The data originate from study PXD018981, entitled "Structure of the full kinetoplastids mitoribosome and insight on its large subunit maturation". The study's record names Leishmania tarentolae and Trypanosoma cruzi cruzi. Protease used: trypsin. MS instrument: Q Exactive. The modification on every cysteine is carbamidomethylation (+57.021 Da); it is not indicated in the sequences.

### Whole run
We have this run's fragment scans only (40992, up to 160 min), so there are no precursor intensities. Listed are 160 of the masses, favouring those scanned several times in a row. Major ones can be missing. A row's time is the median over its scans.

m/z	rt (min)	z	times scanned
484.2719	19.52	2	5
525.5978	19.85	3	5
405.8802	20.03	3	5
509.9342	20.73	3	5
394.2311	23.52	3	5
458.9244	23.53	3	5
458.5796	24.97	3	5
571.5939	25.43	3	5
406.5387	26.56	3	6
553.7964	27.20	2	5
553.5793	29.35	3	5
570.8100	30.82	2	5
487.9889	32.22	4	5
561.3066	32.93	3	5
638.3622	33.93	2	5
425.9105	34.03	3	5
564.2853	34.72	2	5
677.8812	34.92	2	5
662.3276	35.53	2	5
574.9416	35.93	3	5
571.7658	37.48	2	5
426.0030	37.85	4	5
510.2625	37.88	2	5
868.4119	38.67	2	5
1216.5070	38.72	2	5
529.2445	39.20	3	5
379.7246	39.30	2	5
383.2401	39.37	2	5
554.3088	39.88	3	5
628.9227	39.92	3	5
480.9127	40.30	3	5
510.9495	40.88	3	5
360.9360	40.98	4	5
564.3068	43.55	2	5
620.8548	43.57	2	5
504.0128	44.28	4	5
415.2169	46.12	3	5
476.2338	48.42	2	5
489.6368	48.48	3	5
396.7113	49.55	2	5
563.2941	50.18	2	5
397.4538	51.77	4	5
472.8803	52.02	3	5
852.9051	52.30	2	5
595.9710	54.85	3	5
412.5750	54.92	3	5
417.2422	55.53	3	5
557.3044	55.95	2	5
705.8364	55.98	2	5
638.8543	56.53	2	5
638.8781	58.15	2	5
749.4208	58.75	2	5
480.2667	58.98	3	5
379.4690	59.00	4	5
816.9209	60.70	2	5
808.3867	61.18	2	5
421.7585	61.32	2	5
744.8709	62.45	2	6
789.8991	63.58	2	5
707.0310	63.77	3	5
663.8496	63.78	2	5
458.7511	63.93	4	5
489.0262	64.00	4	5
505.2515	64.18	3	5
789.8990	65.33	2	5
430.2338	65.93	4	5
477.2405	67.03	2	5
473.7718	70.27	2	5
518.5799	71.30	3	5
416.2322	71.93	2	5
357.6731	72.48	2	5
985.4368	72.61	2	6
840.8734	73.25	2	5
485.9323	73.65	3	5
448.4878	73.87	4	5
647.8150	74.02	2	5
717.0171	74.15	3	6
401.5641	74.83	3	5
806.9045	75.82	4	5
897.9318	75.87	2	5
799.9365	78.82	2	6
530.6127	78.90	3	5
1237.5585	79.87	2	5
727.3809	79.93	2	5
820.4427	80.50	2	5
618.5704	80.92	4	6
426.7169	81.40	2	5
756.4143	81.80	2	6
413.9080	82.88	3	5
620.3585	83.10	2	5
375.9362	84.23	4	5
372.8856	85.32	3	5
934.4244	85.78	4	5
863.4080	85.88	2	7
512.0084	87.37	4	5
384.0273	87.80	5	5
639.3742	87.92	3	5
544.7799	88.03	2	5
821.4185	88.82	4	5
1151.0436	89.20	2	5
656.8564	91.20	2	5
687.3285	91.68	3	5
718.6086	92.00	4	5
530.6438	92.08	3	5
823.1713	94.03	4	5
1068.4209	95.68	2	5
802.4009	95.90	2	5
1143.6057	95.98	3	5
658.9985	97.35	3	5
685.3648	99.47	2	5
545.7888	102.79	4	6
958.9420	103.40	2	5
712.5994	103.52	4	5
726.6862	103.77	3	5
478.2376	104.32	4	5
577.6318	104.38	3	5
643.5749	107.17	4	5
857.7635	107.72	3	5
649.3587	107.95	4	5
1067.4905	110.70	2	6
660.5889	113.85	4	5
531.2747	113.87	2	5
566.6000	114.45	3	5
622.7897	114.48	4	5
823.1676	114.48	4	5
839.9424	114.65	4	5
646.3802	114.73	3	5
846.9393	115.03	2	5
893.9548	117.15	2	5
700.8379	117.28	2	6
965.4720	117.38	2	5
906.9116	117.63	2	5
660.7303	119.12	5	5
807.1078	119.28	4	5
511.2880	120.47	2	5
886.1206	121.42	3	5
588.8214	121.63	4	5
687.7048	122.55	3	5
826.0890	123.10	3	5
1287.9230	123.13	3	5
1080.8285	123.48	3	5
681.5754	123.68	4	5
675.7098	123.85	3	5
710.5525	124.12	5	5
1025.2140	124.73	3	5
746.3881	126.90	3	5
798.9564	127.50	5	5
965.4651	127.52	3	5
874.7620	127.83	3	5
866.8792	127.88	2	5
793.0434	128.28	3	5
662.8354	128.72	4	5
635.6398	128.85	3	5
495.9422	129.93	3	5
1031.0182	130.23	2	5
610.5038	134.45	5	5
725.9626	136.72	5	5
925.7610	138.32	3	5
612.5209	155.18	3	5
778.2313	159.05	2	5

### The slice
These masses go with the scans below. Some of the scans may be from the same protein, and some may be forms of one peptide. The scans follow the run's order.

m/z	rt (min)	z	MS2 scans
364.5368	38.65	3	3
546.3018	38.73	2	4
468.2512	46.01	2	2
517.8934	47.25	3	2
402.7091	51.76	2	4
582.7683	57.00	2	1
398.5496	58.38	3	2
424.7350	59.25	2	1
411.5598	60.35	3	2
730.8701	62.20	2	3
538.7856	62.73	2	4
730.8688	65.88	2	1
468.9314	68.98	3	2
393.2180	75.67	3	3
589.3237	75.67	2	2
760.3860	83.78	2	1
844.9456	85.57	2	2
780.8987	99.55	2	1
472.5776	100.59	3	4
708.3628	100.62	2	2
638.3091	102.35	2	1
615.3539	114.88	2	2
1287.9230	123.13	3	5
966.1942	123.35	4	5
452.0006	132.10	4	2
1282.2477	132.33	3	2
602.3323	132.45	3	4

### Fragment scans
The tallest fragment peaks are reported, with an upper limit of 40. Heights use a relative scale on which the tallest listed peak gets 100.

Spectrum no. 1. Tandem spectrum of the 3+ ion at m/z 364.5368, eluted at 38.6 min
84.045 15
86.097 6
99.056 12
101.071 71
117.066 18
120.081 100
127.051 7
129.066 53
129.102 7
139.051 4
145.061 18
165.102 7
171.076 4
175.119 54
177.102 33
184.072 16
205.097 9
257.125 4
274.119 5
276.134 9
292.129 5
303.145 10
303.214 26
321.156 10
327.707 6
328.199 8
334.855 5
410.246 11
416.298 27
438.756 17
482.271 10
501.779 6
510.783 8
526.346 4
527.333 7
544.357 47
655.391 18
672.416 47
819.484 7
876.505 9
Candidate sequences:
1) AGSGFQQLKR [99%]
Protein: Uncharacterized protein (LtaPh_2409100, A0A640KI98)
Peak labels: y1 = 175.119, y2 = 303.214, y3 = 416.298, y4 = 544.357, y5 = 672.416, y6 = 819.484, y6^2 = 410.246, y7 = 876.505, y7^2 = 438.756, y8^2 = 482.271, y9^2 = 510.783, b2 = 129.066, y4-H2O = 526.346, y4-NH3 = 527.333, y5-NH3 = 655.391, y5-NH3^2 = 328.199, y9-H2O^2 = 501.779, a2 = 101.071, internal-GS-CO = 117.066, internal-GS-H2O = 127.051, internal-GS = 145.061, internal-GF-CO = 177.102, internal-GF = 205.097, internal-QQ = 257.125, internal-SGF-H2O = 274.119, internal-FQ = 276.134, internal-SGF = 292.129, Q-NH3 immonium = 84.045, L/I immonium = 86.097, F immonium = 120.081

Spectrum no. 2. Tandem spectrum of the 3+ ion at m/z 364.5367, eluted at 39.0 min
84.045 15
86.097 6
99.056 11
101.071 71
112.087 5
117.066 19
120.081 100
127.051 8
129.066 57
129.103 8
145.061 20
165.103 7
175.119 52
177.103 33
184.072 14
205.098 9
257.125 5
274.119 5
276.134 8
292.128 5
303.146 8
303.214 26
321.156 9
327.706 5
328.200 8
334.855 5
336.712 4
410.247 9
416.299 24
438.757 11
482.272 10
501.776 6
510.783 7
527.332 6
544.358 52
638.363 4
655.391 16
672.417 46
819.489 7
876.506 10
The same precursor as scan 1 and at about the same time. Shared peaks include scan 1's y4, y5, y6, y6^2, y7, y7^2, y8^2 and y9^2.
Candidate sequences:
1) AGSGFQQLKR [99%]
Protein: Uncharacterized protein (LtaPh_2409100, A0A640KI98)
Peak labels: y1 = 175.119, y2 = 303.214, y3 = 416.299, y4 = 544.358, y5 = 672.417, y5^2 = 336.712, y6 = 819.489, y6^2 = 410.247, y7 = 876.506, y7^2 = 438.757, y8^2 = 482.272, y9^2 = 510.783, b2 = 129.066, y4-NH3 = 527.332, y5-NH3 = 655.391, y5-NH3^2 = 328.200, y9-H2O^2 = 501.776, a2 = 101.071, internal-GS-CO = 117.066, internal-GS-H2O = 127.051, internal-GS = 145.061, internal-GF-CO = 177.103, internal-GF = 205.098, internal-QQ = 257.125, internal-SGF-H2O = 274.119, internal-FQ = 276.134, internal-SGF = 292.128, Q-NH3 immonium = 84.045, L/I immonium = 86.097, R-NH3 immonium = 112.087, F immonium = 120.081

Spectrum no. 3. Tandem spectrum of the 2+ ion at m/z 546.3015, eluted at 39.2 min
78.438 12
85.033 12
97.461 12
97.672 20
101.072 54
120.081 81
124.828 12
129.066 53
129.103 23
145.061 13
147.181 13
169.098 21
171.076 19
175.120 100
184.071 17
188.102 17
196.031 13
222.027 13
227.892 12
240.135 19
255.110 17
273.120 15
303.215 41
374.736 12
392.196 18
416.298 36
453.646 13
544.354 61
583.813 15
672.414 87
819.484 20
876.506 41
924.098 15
The same neutral mass as scan 1, at another charge. Shared peaks include scan 1's b2, y1, y2, y3, y4, y5, y6 and y7.
Candidate sequences:
1) AGSGFQQLKR [99%]
Protein: Uncharacterized protein (LtaPh_2409100, A0A640KI98)
Peak labels: y1 = 175.120, y2 = 303.215, y3 = 416.298, y4 = 544.354, y5 = 672.414, y6 = 819.484, y7 = 876.506, b2 = 129.066, b4 = 273.120, b4-H2O = 255.110, a2 = 101.072, a3 = 188.102, internal-GS = 145.061, F immonium = 120.081

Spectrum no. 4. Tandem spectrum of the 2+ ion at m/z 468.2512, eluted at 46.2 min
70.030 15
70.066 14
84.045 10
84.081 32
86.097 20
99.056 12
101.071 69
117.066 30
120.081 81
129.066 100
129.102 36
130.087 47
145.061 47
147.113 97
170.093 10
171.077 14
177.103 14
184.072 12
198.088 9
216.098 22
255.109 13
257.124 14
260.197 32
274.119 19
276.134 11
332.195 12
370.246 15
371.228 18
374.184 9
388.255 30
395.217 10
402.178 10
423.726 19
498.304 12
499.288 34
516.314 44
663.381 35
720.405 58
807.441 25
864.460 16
Against scan 2, the neutral mass is about 156.10 Da lighter. Recurring here: scan 2's b2. Shifted by that mass: scan 2's y2 to 147.113 (y1 here), y3 to 260.197 (y2 here), y4 to 388.255 (y3 here), y5 to 516.314 (y4 here), y6 to 663.381 (y5 here).
Candidate sequences:
1) AGSGFQQLK [99%]
Protein: Uncharacterized protein (LtaPh_2409100, A0A640KI98)
Peak labels: y1 = 147.113, y2 = 260.197, y3 = 388.255, y4 = 516.314, y5 = 663.381, y5^2 = 332.195, y6 = 720.405, y7 = 807.441, y8 = 864.460, b2 = 129.066, b3 = 216.098, y1-H2O = 129.102, y1-NH3 = 130.087, y3-H2O = 370.246, y3-NH3 = 371.228, y4-H2O = 498.304, y4-NH3 = 499.288, y7-H2O^2 = 395.217, y8-H2O^2 = 423.726, b3-H2O = 198.088, b4-H2O = 255.109, b5-H2O = 402.178, a2 = 101.071, internal-GS-CO = 117.066, internal-GS = 145.061, internal-QQ = 257.124, internal-FQ = 276.134, Q-NH3 immonium = 84.045, K-NH3 immonium = 84.081, L/I immonium = 86.097, F immonium = 120.081

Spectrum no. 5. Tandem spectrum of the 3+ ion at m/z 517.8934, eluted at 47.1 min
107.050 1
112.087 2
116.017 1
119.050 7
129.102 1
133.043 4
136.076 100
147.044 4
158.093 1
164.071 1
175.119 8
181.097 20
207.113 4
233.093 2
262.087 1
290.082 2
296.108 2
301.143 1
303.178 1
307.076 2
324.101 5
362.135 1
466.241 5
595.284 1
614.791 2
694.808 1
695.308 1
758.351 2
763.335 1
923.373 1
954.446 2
Candidate sequences:
1) YCEQGRYEYQR [99%]
Protein: Uncharacterized protein (LtaPh_2409100, A0A640KI98)
Peak labels: y1 = 175.119, y2 = 303.178, y3 = 466.241, y4 = 595.284, y5 = 758.351, y9^2 = 614.791, y10^2 = 694.808, b2 = 324.101, y1-NH3 = 158.093, y7-NH3 = 954.446, a2 = 296.108, internal-CE-CO = 262.087, internal-CE = 290.082, R-NH3 immonium = 112.087, C(cam) immonium = 133.043, Y immonium = 136.076, y10^2 iso1 = 695.308

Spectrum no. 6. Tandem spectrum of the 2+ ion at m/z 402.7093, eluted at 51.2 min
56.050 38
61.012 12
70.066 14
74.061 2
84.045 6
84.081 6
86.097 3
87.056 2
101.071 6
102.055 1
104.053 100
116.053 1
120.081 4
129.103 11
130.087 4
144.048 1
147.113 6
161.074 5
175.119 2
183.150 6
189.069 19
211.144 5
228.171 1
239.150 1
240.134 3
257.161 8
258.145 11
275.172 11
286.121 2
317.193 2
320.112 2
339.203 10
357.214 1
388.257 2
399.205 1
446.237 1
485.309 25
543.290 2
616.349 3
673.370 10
Candidate sequences:
1) MGMPIQK [99%]
Protein: Uncharacterized protein (LtaPh_2409100, A0A640KI98)
Peak labels: y1 = 147.113, y2 = 275.172, y3 = 388.257, y4 = 485.309, y5 = 616.349, y6 = 673.370, b2 = 189.069, b3 = 320.112, y1-H2O = 129.103, y1-NH3 = 130.087, y2-H2O = 257.161, y2-NH3 = 258.145, a2 = 161.074, internal-PI-CO = 183.150, internal-PI = 211.144, internal-GMP = 286.121, internal-PIQ = 339.203, internal-GMPI = 399.205, P immonium = 70.066, Q-NH3 immonium = 84.045, K-NH3 immonium = 84.081, L/I immonium = 86.097, Q immonium = 101.071, M immonium = 104.053

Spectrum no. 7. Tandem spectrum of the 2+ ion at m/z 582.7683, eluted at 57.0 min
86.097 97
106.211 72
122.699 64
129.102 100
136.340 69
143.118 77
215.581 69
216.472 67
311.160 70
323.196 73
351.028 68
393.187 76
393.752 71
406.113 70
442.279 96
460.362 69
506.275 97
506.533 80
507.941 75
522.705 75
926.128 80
Candidate sequences: no confident match

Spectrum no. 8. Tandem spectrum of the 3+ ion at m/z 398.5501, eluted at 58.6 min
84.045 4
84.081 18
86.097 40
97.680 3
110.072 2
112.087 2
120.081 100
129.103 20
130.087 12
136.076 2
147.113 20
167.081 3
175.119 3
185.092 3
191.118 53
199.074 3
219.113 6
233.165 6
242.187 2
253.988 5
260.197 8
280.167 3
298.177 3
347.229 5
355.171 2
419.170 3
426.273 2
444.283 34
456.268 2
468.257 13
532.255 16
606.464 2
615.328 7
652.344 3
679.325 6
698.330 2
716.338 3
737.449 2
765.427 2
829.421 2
Candidate sequences:
1) AFIM[+15.9949]RDPSLK [99%]
Protein: Uncharacterized protein (LtaPh_2409100, A0A640KI98)
Peak labels: y1 = 147.113, y2 = 260.197, y3 = 347.229, y4 = 444.283, b2 = 219.113, y1-H2O = 129.103, y1-NH3 = 130.087, y2-H2O = 242.187, y4-H2O = 426.273, a2 = 191.118, internal-PS-H2O = 167.081, internal-PS = 185.092, internal-PSL-H2O = 280.167, internal-PSL = 298.177, internal-M[+15.9949]RD = 419.170, internal-IM[+15.9949]RD = 532.255, K-NH3 immonium = 84.081, L/I immonium = 86.097, R-NH3 immonium = 112.087, F immonium = 120.081

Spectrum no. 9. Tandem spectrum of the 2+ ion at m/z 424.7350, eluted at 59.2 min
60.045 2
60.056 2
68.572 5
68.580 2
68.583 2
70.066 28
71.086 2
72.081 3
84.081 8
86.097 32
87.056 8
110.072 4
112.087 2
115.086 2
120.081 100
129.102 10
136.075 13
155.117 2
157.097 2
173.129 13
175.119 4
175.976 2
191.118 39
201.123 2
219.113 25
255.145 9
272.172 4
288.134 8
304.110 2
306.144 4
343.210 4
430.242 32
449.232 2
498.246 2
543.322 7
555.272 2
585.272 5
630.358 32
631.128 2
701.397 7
Candidate sequences:
1) FASISAPR [99%]
Protein: GTP-binding protein-like protein (LtaPh_2602600, A0A640KJ98)
Peak labels: y1 = 175.119, y2 = 272.172, y3 = 343.210, y4 = 430.242, y5 = 543.322, y6 = 630.358, y7 = 701.397, b2 = 219.113, b3 = 306.144, y2-NH3 = 255.145, b3-H2O = 288.134, a2 = 191.118, internal-SI-CO = 173.129, internal-SI = 201.123, S immonium = 60.045, P immonium = 70.066, L/I immonium = 86.097, R-NH3 immonium = 112.087, F immonium = 120.081

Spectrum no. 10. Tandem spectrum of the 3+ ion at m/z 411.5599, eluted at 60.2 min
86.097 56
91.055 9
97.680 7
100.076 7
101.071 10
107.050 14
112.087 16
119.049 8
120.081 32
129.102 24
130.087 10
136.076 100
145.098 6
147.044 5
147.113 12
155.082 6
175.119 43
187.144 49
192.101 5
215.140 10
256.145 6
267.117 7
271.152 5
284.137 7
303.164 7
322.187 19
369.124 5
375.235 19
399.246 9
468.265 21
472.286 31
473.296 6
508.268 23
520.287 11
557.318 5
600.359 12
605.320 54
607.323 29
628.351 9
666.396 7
Candidate sequences:
1) RNKGTAPWFR [99%]
Protein: Uncharacterized protein (LtaPh_2409100, A0A640KI98)
Peak labels: y1 = 175.119, y2 = 322.187, y3 = 508.268, y4 = 605.320, y4^2 = 303.164, b2 = 271.152, b3 = 399.246, b5 = 557.318, b6 = 628.351, a6 = 600.359, R-NH3 immonium = 112.087, F immonium = 120.081

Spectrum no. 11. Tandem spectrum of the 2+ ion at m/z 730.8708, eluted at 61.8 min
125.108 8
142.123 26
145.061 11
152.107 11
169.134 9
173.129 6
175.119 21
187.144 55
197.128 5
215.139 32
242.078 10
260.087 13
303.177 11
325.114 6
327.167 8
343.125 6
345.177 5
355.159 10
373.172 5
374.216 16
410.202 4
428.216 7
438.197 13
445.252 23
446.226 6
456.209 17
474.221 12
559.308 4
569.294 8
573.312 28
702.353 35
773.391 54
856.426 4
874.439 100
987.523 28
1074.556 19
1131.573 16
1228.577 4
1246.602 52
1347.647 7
Candidate sequences:
1) KSEELTEDTPRR [85%]
2) none of these [15%]
Protein: Mucin-associated surface protein (MASP) (C3747_5g334, A0A2V2XQ48, Trypanosoma cruzi)
Peak labels: y1 = 175.119, y6 = 773.391, y7 = 874.439, y8 = 987.523, b3 = 345.177, b4 = 474.221, y7-H2O = 856.426, y10-NH3 = 1228.577, b3-H2O = 327.167, b4-H2O = 456.209, b5-H2O = 569.294, a4 = 446.226

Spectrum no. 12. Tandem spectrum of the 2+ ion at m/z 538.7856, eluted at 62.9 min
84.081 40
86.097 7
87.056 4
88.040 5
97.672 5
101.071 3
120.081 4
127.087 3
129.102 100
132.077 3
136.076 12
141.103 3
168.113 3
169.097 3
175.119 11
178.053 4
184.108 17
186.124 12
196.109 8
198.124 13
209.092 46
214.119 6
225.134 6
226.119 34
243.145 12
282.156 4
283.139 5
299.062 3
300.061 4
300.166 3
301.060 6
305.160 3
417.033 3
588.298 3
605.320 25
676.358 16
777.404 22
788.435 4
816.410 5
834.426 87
Compared with scan 10, the neutral mass is about 156.10 Da lighter. Shared peaks include scan 10's y1 and y4. Moved by the same mass: that scan's b3 to 243.145 (b2 here).
Candidate sequences:
1) NKGTAPWFR [99%]
Protein: Uncharacterized protein (LtaPh_2409100, A0A640KI98)
Peak labels: y1 = 175.119, y4 = 605.320, y5 = 676.358, y6 = 777.404, y7 = 834.426, b2 = 243.145, b3 = 300.166, y2-NH3 = 305.160, y4-NH3 = 588.298, y7-H2O = 816.410, b2-H2O = 225.134, b2-NH3 = 226.119, b3-H2O = 282.156, b3-NH3 = 283.139, a1 = 87.056, internal-AP-CO = 141.103, internal-AP = 169.097, internal-KG = 186.124, K-NH3 immonium = 84.081, F immonium = 120.081

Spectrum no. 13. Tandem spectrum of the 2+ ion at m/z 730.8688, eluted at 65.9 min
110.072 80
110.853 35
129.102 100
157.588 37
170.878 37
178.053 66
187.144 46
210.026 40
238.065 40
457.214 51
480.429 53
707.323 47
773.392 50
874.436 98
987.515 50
The same precursor as scan 11, but 4 min later. Recurring here: scan 11's y6, y7 and y8.
Candidate sequences:
1) KSEELTEDTPRR [90%]
Protein: Mucin-associated surface protein (MASP) (C3747_5g334, A0A2V2XQ48, Trypanosoma cruzi)
Peak labels: y6 = 773.392, y7 = 874.436, y8 = 987.515

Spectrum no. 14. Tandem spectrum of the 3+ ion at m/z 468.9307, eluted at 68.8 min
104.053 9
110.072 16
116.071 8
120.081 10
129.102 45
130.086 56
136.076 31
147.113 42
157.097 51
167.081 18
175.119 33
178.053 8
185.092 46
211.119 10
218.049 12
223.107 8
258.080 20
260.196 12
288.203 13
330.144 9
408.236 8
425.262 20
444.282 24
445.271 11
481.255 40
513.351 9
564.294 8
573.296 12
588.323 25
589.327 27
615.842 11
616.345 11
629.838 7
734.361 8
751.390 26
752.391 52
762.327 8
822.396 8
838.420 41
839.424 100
Relative to scan 8, this peptide measures about 211.14 Da heavier. The peaks in common include scan 8's y1, y2 and y4.
Candidate sequences:
1) ARAFIMRDPSLK [90%]
Protein: Uncharacterized protein (LtaPh_2409100, A0A640KI98)
Peak labels: y1 = 147.113, y2 = 260.196, y4 = 444.282, y10^2 = 589.327, b8^2 = 481.255, b10^2 = 573.296, b11^2 = 629.838, y1-H2O = 129.102, y1-NH3 = 130.086, b2-NH3 = 211.119, b10-H2O^2 = 564.294, M immonium = 104.053, F immonium = 120.081

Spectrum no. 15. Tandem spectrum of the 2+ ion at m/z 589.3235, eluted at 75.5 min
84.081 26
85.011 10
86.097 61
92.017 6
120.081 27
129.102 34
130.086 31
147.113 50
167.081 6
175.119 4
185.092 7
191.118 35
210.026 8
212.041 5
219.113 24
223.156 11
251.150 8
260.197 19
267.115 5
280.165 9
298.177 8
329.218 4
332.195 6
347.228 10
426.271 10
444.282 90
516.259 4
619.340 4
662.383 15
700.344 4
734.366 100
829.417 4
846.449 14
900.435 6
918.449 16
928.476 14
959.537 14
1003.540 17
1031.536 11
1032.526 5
Compared with scan 8, this peptide measures about 16.00 Da lighter. Shared peaks include scan 8's b2, y1, y2, y3 and y4.
Candidate sequences:
1) AFIMRDPSLK [99%]
Protein: Uncharacterized protein (LtaPh_2409100, A0A640KI98)
Peak labels: y1 = 147.113, y2 = 260.197, y3 = 347.228, y4 = 444.282, y7 = 846.449, y8 = 959.537, b2 = 219.113, b3 = 332.195, b5 = 619.340, b6 = 734.366, b8 = 918.449, b9 = 1031.536, y1-H2O = 129.102, y1-NH3 = 130.086, y3-H2O = 329.218, y4-H2O = 426.271, y7-NH3 = 829.417, b8-H2O = 900.435, a2 = 191.118, a9 = 1003.540, internal-PS-H2O = 167.081, internal-PS = 185.092, internal-PSL-H2O = 280.165, internal-PSL = 298.177, internal-IMRD = 516.259, K-NH3 immonium = 84.081, L/I immonium = 86.097, F immonium = 120.081

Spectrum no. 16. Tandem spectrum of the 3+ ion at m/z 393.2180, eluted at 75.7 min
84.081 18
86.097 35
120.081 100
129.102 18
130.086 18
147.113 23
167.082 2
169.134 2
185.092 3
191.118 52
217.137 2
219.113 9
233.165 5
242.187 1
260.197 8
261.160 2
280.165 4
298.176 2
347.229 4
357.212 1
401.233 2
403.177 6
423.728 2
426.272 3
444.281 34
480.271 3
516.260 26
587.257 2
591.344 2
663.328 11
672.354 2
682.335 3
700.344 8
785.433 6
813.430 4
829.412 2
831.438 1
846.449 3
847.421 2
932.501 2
Same neutral mass as scan 15, in a different charge state and at about the same time. The peaks in common include that scan's b2, y1, y2, y3, y4 and y7.
Candidate sequences:
1) AFIMRDPSLK [99%]
Protein: Uncharacterized protein (LtaPh_2409100, A0A640KI98)
Peak labels: y1 = 147.113, y2 = 260.197, y3 = 347.229, y4 = 444.281, y7 = 846.449, y7^2 = 423.728, y8^2 = 480.271, b2 = 219.113, y1-H2O = 129.102, y1-NH3 = 130.086, y2-H2O = 242.187, y4-H2O = 426.272, a2 = 191.118, internal-PS-H2O = 167.082, internal-PS = 185.092, internal-FI-CO = 233.165, internal-FI = 261.160, internal-PSL-H2O = 280.165, internal-PSL = 298.176, internal-IMR = 401.233, internal-MRD = 403.177, internal-IMRD = 516.260, K-NH3 immonium = 84.081, L/I immonium = 86.097, F immonium = 120.081

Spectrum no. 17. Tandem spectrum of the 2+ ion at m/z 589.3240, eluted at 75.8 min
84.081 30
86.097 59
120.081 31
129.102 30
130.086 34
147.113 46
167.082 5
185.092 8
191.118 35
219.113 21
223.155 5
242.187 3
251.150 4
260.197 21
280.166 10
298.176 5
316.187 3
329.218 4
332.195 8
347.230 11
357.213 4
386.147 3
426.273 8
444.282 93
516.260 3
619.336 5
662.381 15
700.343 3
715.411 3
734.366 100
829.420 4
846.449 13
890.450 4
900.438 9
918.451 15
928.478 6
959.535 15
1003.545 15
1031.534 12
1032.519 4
Same precursor as scan 15 and at about the same time. Recurring here: that scan's b8, b9, y1, y2, y3, y4, y7 and y8.
Candidate sequences:
1) AFIMRDPSLK [99%]
Protein: Uncharacterized protein (LtaPh_2409100, A0A640KI98)
Peak labels: y1 = 147.113, y2 = 260.197, y3 = 347.230, y4 = 444.282, y6 = 715.411, y7 = 846.449, y8 = 959.535, b2 = 219.113, b3 = 332.195, b5 = 619.336, b6 = 734.366, b8 = 918.451, b9 = 1031.534, y1-H2O = 129.102, y1-NH3 = 130.086, y2-H2O = 242.187, y3-H2O = 329.218, y4-H2O = 426.273, y7-NH3 = 829.420, b8-H2O = 900.438, a2 = 191.118, a8 = 890.450, a9 = 1003.545, internal-PS-H2O = 167.082, internal-PS = 185.092, internal-PSL-H2O = 280.166, internal-PSL = 298.176, internal-IMRD = 516.260, K-NH3 immonium = 84.081, L/I immonium = 86.097, F immonium = 120.081

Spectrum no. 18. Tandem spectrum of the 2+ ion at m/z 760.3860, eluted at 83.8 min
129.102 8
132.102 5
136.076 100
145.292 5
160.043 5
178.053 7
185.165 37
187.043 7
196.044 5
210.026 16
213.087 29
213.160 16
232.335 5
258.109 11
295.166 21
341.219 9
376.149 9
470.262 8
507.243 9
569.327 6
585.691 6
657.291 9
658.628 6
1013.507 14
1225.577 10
Candidate sequences:
1) LVQEVKDSNPDYI [99%]
Protein: GTP-binding protein-like protein (LtaPh_2602600, A0A640KJ98)
Peak labels: y1 = 132.102, y2 = 295.166, y4 = 507.243, b2 = 213.160, b3 = 341.219, b4 = 470.262, b5 = 569.327, b9 = 1013.507, a2 = 185.165, internal-PD = 213.087, internal-QE = 258.109, internal-PDY = 376.149, Y immonium = 136.076

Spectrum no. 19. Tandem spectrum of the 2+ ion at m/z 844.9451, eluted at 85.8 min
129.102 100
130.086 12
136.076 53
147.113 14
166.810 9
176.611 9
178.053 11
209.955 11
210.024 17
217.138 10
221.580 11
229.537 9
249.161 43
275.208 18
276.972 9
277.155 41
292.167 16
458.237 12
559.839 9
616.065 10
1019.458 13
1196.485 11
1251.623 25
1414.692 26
Candidate sequences:
1) YLMINRFPSEYKK [90%]
Protein: Uncharacterized protein (LtaPh_2409100, A0A640KI98)
Peak labels: y1 = 147.113, y2 = 275.208, b2 = 277.155, b10 = 1251.623, b11 = 1414.692, y1-H2O = 129.102, y1-NH3 = 130.086, a2 = 249.161, internal-YK = 292.167, Y immonium = 136.076

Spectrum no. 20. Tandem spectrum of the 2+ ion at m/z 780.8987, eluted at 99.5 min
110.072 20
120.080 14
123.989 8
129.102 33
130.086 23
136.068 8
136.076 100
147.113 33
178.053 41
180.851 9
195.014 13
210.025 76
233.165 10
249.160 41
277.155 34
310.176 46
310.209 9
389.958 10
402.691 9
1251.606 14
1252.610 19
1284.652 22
Candidate sequences:
1) YLMINRFPSEYK [90%]
Protein: Uncharacterized protein (LtaPh_2409100, A0A640KI98)
Peak labels: y1 = 147.113, y2 = 310.176, y10 = 1284.652, b2 = 277.155, y1-H2O = 129.102, y1-NH3 = 130.086, a2 = 249.160, F immonium = 120.080, Y immonium = 136.076

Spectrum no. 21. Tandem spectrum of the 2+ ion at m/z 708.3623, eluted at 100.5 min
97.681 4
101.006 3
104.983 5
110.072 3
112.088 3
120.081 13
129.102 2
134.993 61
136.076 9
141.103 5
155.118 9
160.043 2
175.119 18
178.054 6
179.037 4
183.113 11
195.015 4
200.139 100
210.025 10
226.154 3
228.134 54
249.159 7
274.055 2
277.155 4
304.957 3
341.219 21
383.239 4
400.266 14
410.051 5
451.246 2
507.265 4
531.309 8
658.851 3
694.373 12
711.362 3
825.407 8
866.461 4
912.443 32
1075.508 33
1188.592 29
Candidate sequences:
1) NILYSMYMPKR [99%]
Protein: Uncharacterized protein (LtaPh_2409100, A0A640KI98)
Peak labels: y1 = 175.119, y3 = 400.266, y4 = 531.309, y5 = 694.373, y6 = 825.407, y7 = 912.443, y8 = 1075.508, y9 = 1188.592, b2 = 228.134, b3 = 341.219, y3-NH3 = 383.239, a2 = 200.139, internal-PK = 226.154, internal-LY-CO = 249.159, internal-LY = 277.155, R-NH3 immonium = 112.088, Y immonium = 136.076

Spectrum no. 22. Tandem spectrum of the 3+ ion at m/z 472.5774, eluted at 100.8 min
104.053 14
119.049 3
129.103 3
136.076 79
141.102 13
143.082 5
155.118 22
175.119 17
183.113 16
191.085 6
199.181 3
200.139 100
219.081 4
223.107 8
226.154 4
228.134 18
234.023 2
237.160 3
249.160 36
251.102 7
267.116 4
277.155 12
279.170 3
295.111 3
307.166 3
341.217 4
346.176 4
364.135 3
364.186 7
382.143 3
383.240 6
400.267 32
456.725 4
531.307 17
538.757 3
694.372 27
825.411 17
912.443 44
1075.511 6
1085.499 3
Same neutral mass as scan 21, in a different charge state and at about the same time. The peaks in common include scan 21's b3, y1, y3, y4, y5, y6, y7 and y8.
Candidate sequences:
1) NILYSMYMPKR [99%]
Protein: Uncharacterized protein (LtaPh_2409100, A0A640KI98)
Peak labels: y1 = 175.119, y3 = 400.267, y4 = 531.307, y5 = 694.372, y6 = 825.411, y7 = 912.443, y7^2 = 456.725, y8 = 1075.511, b2 = 228.134, b3 = 341.217, y3-NH3 = 383.240, a2 = 200.139, internal-SM-CO = 191.085, internal-SM = 219.081, internal-YS-CO = 223.107, internal-PK = 226.154, internal-LY-CO = 249.160, internal-YS = 251.102, internal-MY-CO = 267.116, internal-LY = 277.155, internal-MY = 295.111, internal-LYS-H2O = 346.176, internal-YSM-H2O = 364.135, internal-LYS = 364.186, internal-YSM = 382.143, M immonium = 104.053, Y immonium = 136.076

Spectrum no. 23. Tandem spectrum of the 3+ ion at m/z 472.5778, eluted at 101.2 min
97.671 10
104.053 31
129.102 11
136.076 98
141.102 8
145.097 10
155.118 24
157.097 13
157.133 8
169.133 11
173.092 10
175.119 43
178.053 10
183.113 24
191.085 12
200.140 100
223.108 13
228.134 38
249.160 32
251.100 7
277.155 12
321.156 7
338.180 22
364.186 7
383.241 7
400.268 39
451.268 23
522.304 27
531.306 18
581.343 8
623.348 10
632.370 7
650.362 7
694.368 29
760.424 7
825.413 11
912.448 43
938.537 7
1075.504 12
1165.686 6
Same precursor as scan 22 and at about the same time. The peaks in common include scan 22's b2, y1, y3, y4, y5, y6, y7 and y8.
Candidate sequences:
1) NILYSMYMPKR [99%]
Protein: Uncharacterized protein (LtaPh_2409100, A0A640KI98)
Peak labels: y1 = 175.119, y3 = 400.268, y4 = 531.306, y5 = 694.368, y6 = 825.413, y7 = 912.448, y8 = 1075.504, b2 = 228.134, y3-NH3 = 383.241, a2 = 200.140, internal-YS-CO = 223.108, internal-LY-CO = 249.160, internal-YS = 251.100, internal-LY = 277.155, internal-LYS = 364.186, M immonium = 104.053, Y immonium = 136.076

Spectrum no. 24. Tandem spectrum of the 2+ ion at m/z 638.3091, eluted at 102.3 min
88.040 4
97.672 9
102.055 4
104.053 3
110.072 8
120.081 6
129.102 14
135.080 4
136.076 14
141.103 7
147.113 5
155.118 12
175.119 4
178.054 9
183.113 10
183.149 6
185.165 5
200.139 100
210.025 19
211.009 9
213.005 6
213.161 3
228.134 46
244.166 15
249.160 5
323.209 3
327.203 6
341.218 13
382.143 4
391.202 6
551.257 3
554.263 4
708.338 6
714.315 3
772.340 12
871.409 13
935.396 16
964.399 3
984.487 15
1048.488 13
Compared with scan 21, this peptide measures about 140.11 Da lighter. Recurring here: that scan's b2 and b3. Moved by the same mass: that scan's y4 to 391.202 (y3 here), y5 to 554.263 (y4 here), y7 to 772.340 (y6 here), y8 to 935.396 (y7 here), y9 to 1048.488 (y8 here).
Candidate sequences:
1) NILYSMYM[+15.9949]PK [99%]
Protein: Uncharacterized protein (LtaPh_2409100, A0A640KI98)
Peak labels: y1 = 147.113, y2 = 244.166, y3 = 391.202, y4 = 554.263, y6 = 772.340, y7 = 935.396, y8 = 1048.488, b2 = 228.134, b3 = 341.218, y1-H2O = 129.102, y3-CH4SO = 327.203, y6-CH4SO = 708.338, y8-CH4SO = 984.487, b3-H2O = 323.209, a2 = 200.139, internal-YSM = 382.143, M immonium = 104.053, Y immonium = 136.076

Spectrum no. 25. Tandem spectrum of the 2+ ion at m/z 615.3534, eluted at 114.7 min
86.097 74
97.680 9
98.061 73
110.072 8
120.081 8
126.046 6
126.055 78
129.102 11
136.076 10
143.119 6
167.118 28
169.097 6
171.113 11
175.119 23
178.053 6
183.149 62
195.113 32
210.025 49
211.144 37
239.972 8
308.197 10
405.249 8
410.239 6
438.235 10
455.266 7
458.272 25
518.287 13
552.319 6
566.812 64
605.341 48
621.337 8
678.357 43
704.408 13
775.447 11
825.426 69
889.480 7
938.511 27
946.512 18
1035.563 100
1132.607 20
Candidate sequences:
1) LGLGNAVPFSVR [99%]
Protein: GTP-binding protein-like protein (LtaPh_2602600, A0A640KJ98)
Peak labels: y1 = 175.119, y5 = 605.341, y6 = 704.408, y7 = 775.447, y9 = 946.512, b2 = 171.113, b5 = 455.266, b5-NH3 = 438.235, b10-H2O = 938.511, a2 = 143.119, L/I immonium = 86.097, F immonium = 120.081

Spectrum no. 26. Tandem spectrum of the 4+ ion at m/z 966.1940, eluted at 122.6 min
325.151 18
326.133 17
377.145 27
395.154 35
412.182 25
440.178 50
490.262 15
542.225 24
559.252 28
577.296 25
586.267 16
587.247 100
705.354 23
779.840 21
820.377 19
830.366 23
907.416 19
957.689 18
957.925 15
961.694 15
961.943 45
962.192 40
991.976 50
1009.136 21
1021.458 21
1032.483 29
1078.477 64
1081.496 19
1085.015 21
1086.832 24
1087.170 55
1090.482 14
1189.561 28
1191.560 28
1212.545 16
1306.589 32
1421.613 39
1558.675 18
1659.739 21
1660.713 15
Candidate sequences:
1) QVDNFYANNQYQHAWPLLTHDDLGNSDQSNQTK [99%]
Protein: Uncharacterized protein (LtaPh_2409100, A0A640KI98)
Peak labels: y4 = 490.262, y5 = 577.296, y6 = 705.354, y7 = 820.377, y8 = 907.416, y9 = 1021.458, y10 = 1078.477, y11 = 1191.560, y12 = 1306.589, y13 = 1421.613, y14 = 1558.675, y14^2 = 779.840, y15 = 1659.739, y15^2 = 830.366, y18^2 = 991.976, y19^2 = 1085.015, y27^3 = 1032.483, y28^3 = 1086.832, b3-H2O = 325.151, b3-NH3 = 326.133, b4-NH3 = 440.178, b5-H2O = 586.267, b5-NH3 = 587.247, precursor-H2O^4 = 961.694, precursor-NH3^4 = 961.943, internal-DNF = 377.145, precursor-NH3^4 iso1 = 962.192, y28^3 iso1 = 1087.170

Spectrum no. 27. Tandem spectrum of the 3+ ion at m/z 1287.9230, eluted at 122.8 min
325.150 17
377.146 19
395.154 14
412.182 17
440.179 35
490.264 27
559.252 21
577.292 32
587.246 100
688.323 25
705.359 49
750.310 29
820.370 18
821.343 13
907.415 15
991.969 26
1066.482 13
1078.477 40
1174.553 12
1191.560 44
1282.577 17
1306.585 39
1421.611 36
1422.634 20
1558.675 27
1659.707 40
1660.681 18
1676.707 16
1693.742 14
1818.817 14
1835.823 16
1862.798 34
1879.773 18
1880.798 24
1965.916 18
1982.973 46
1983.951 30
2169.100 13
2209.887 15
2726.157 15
Same neutral mass as scan 26, at another charge and at about the same time. Recurring here: that scan's y8, y10, y11, y12, y13, y14, y15 and y18^2.
Candidate sequences:
1) QVDNFYANNQYQHAWPLLTHDDLGNSDQSNQTK [90%]
Protein: Uncharacterized protein (LtaPh_2409100, A0A640KI98)
Peak labels: y4 = 490.264, y5 = 577.292, y6 = 705.359, y7 = 820.370, y8 = 907.415, y10 = 1078.477, y11 = 1191.560, y12 = 1306.585, y13 = 1421.611, y14 = 1558.675, y15 = 1659.707, y18 = 1982.973, y18^2 = 991.969, b14 = 1693.742, y6-NH3 = 688.323, y11-NH3 = 1174.553, y18-NH3 = 1965.916, b3-H2O = 325.150, b4-NH3 = 440.179, b5-NH3 = 587.246, b6-NH3 = 750.310, b7-NH3 = 821.343, b14-NH3 = 1676.707, b15-NH3 = 1862.798, internal-DNF = 377.146

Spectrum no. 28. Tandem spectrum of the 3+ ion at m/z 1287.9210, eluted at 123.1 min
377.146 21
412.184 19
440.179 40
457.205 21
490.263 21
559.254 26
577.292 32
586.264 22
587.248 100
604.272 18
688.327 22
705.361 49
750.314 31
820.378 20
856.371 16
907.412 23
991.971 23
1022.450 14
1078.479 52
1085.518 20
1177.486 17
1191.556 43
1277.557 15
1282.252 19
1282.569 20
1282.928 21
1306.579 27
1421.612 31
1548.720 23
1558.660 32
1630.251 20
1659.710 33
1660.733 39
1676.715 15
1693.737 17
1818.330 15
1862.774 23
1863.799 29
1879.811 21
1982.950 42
Same neutral mass as scan 26, in a different charge state. Shared peaks include scan 26's y8, y10, y11, y12, y13, y14, y15 and y18^2.
Candidate sequences:
1) QVDNFYANNQYQHAWPLLTHDDLGNSDQSNQTK [90%]
Protein: Uncharacterized protein (LtaPh_2409100, A0A640KI98)
Peak labels: y4 = 490.263, y5 = 577.292, y6 = 705.361, y7 = 820.378, y8 = 907.412, y10 = 1078.479, y11 = 1191.556, y12 = 1306.579, y13 = 1421.612, y14 = 1558.660, y15 = 1659.710, y18 = 1982.950, y18^2 = 991.971, b4 = 457.205, b5 = 604.272, b14 = 1693.737, b15 = 1879.811, y6-NH3 = 688.327, b4-NH3 = 440.179, b5-H2O = 586.264, b5-NH3 = 587.248, b6-NH3 = 750.314, b10-NH3 = 1177.486, b14-NH3 = 1676.715, b15-NH3 = 1862.774, precursor-NH3^3 = 1282.252, internal-DNF = 377.146

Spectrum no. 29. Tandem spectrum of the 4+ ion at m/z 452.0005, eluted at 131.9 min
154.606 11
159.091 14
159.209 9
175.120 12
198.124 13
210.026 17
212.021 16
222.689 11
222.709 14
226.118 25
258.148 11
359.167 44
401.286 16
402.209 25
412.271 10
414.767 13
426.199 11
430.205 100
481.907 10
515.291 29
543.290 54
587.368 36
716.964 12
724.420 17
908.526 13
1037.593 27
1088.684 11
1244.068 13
Candidate sequences:
1) SRDAIPQEALHWLLR [99%]
Protein: Uncharacterized protein (LtaPh_2409100, A0A640KI98)
Peak labels: y1 = 175.120, y3 = 401.286, y4 = 587.368, y5 = 724.420, y8 = 1037.593, b3 = 359.167, b4 = 430.205, b5 = 543.290, a4 = 402.209, a5 = 515.291, internal-PQ-CO = 198.124, internal-PQ = 226.118, internal-PQEA = 426.199, W immonium = 159.091

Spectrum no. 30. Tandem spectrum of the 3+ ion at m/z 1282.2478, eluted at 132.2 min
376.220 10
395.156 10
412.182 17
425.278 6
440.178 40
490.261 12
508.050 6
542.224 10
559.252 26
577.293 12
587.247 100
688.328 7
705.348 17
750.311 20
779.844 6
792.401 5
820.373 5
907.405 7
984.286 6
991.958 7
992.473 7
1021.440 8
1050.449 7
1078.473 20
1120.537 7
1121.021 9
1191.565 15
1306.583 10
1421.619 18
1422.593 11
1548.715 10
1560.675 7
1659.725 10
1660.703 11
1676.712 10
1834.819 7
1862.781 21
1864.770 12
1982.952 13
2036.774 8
Compared with scan 28, this peptide measures about 17.02 Da lighter. Shared peaks include scan 28's y8, y10, y11, y12, y13, y15, y18 and y18^2. Moved by the same mass: that scan's b4 to 440.178, b5 to 587.247, b14 to 1676.712, b15 to 1862.781.
Candidate sequences:
1) [-17.0265]-QVDNFYANNQYQHAWPLLTHDDLGNSDQSNQTK [99%]
Protein: Uncharacterized protein (LtaPh_2409100, A0A640KI98)
Peak labels: y3 = 376.220, y4 = 490.261, y5 = 577.293, y6 = 705.348, y7 = 820.373, y8 = 907.405, y9 = 1021.440, y10 = 1078.473, y11 = 1191.565, y12 = 1306.583, y13 = 1421.619, y14^2 = 779.844, y15 = 1659.725, y18 = 1982.952, y18^2 = 991.958, y20^2 = 1120.537, b4 = 440.178, b5 = 587.247, b6 = 750.311, b14 = 1676.712, b15 = 1862.781, y6-NH3 = 688.328, a4 = 412.182, a5 = 559.252, internal-PLLT = 425.278

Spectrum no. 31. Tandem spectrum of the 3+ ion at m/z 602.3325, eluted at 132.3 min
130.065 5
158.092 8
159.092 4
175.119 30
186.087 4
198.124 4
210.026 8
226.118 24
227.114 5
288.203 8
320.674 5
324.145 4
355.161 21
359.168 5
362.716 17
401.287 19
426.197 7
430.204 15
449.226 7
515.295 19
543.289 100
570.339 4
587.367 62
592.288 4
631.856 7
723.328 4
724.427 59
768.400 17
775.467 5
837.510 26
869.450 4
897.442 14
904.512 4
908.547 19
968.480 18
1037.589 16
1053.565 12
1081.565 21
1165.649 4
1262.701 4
Same neutral mass as scan 29, in a different charge state and at about the same time. Recurring here: that scan's b3, b4, b5, y1, y3, y4, y5 and y8.
Candidate sequences:
1) SRDAIPQEALHWLLR [99%]
Protein: Uncharacterized protein (LtaPh_2409100, A0A640KI98)
Peak labels: y1 = 175.119, y2 = 288.203, y3 = 401.287, y4 = 587.367, y5 = 724.427, y5^2 = 362.716, y6 = 837.510, y7 = 908.547, y8 = 1037.589, y9 = 1165.649, y10 = 1262.701, y10^2 = 631.856, b3 = 359.168, b4 = 430.204, b5 = 543.289, b6^2 = 320.674, b7 = 768.400, b8 = 897.442, b8^2 = 449.226, b9 = 968.480, b10 = 1081.565, y1-NH3 = 158.092, y4-NH3 = 570.339, b2-NH3 = 227.114, a5 = 515.295, a8 = 869.450, a10 = 1053.565, internal-PQ-CO = 198.124, internal-PQ = 226.118, internal-HW = 324.145, internal-PQE = 355.161, internal-PQEA = 426.197, W immonium = 159.092

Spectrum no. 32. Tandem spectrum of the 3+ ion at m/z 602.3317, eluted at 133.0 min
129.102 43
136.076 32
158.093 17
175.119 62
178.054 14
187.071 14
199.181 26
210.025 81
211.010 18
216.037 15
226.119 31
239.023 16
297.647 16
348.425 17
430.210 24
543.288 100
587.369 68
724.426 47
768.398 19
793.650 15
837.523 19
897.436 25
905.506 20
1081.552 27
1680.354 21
Same neutral mass as scan 29, in a different charge state. Recurring here: that scan's b4, b5, y1, y4 and y5.
Candidate sequences:
1) SRDAIPQEALHWLLR [99%]
Protein: Uncharacterized protein (LtaPh_2409100, A0A640KI98)
Peak labels: y1 = 175.119, y4 = 587.369, y5 = 724.426, y6 = 837.523, b4 = 430.210, b5 = 543.288, b7 = 768.398, b8 = 897.436, b10 = 1081.552, y1-NH3 = 158.093, internal-DA = 187.071, internal-PQ = 226.119

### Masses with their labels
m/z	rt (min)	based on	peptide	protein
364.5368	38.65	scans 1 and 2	AGSGFQQLKR	Uncharacterized protein (A0A640KI98)
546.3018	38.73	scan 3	AGSGFQQLKR	Uncharacterized protein (A0A640KI98)
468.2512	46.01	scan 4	AGSGFQQLK	Uncharacterized protein (A0A640KI98)
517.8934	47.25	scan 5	YCEQGRYEYQR	Uncharacterized protein (A0A640KI98)
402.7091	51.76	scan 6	MGMPIQK	Uncharacterized protein (A0A640KI98)
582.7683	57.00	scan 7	unassigned	-
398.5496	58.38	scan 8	AFIM[+15.9949]RDPSLK	Uncharacterized protein (A0A640KI98)
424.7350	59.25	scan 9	FASISAPR	GTP-binding protein-like protein (A0A640KJ98)
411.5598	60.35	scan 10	RNKGTAPWFR	Uncharacterized protein (A0A640KI98)
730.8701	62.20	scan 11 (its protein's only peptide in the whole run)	KSEELTEDTPRR	Mucin-associated surface protein (MASP) (A0A2V2XQ48) (rests on one peptide)
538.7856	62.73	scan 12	NKGTAPWFR	Uncharacterized protein (A0A640KI98)
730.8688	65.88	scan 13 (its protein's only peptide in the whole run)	KSEELTEDTPRR	Mucin-associated surface protein (MASP) (A0A2V2XQ48) (rests on one peptide)
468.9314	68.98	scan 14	ARAFIMRDPSLK	Uncharacterized protein (A0A640KI98)
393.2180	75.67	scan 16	AFIMRDPSLK	Uncharacterized protein (A0A640KI98)
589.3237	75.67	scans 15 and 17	AFIMRDPSLK	Uncharacterized protein (A0A640KI98)
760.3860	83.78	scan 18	LVQEVKDSNPDYI	GTP-binding protein-like protein (A0A640KJ98)
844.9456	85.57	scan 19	YLMINRFPSEYKK	Uncharacterized protein (A0A640KI98)
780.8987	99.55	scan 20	YLMINRFPSEYK	Uncharacterized protein (A0A640KI98)
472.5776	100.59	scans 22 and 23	NILYSMYMPKR	Uncharacterized protein (A0A640KI98)
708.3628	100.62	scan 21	NILYSMYMPKR	Uncharacterized protein (A0A640KI98)
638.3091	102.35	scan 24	NILYSMYM[+15.9949]PK	Uncharacterized protein (A0A640KI98)
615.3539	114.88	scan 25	LGLGNAVPFSVR	GTP-binding protein-like protein (A0A640KJ98)
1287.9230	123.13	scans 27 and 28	QVDNFYANNQYQHAWPLLTHDDLGNSDQSNQTK	Uncharacterized protein (A0A640KI98)
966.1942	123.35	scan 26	QVDNFYANNQYQHAWPLLTHDDLGNSDQSNQTK	Uncharacterized protein (A0A640KI98)
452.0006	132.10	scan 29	SRDAIPQEALHWLLR	Uncharacterized protein (A0A640KI98)
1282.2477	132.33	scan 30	[-17.0265]-QVDNFYANNQYQHAWPLLTHDDLGNSDQSNQTK	Uncharacterized protein (A0A640KI98)
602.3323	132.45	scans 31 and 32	SRDAIPQEALHWLLR	Uncharacterized protein (A0A640KI98)

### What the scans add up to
- Scans 1, 2, 3, 4, 5, 6, 8, 10, 12, 14, 15, 16, 17, 19, 20, 21, 22, 23, 24, 26, 27, 28, 29, 30, 31 and 32: 14 peptides of Uncharacterized protein (LtaPh_2409100, A0A640KI98). These scans cover residues 15-26, 30-46, 52-104, 113-136 and 150-164 of its 811 residues.
- Scans 9, 18 and 25: 3 peptides of GTP-binding protein-like protein (LtaPh_2602600, A0A640KJ98). These scans cover residues 45-52, 270-281 and 592-604 of its 604 residues.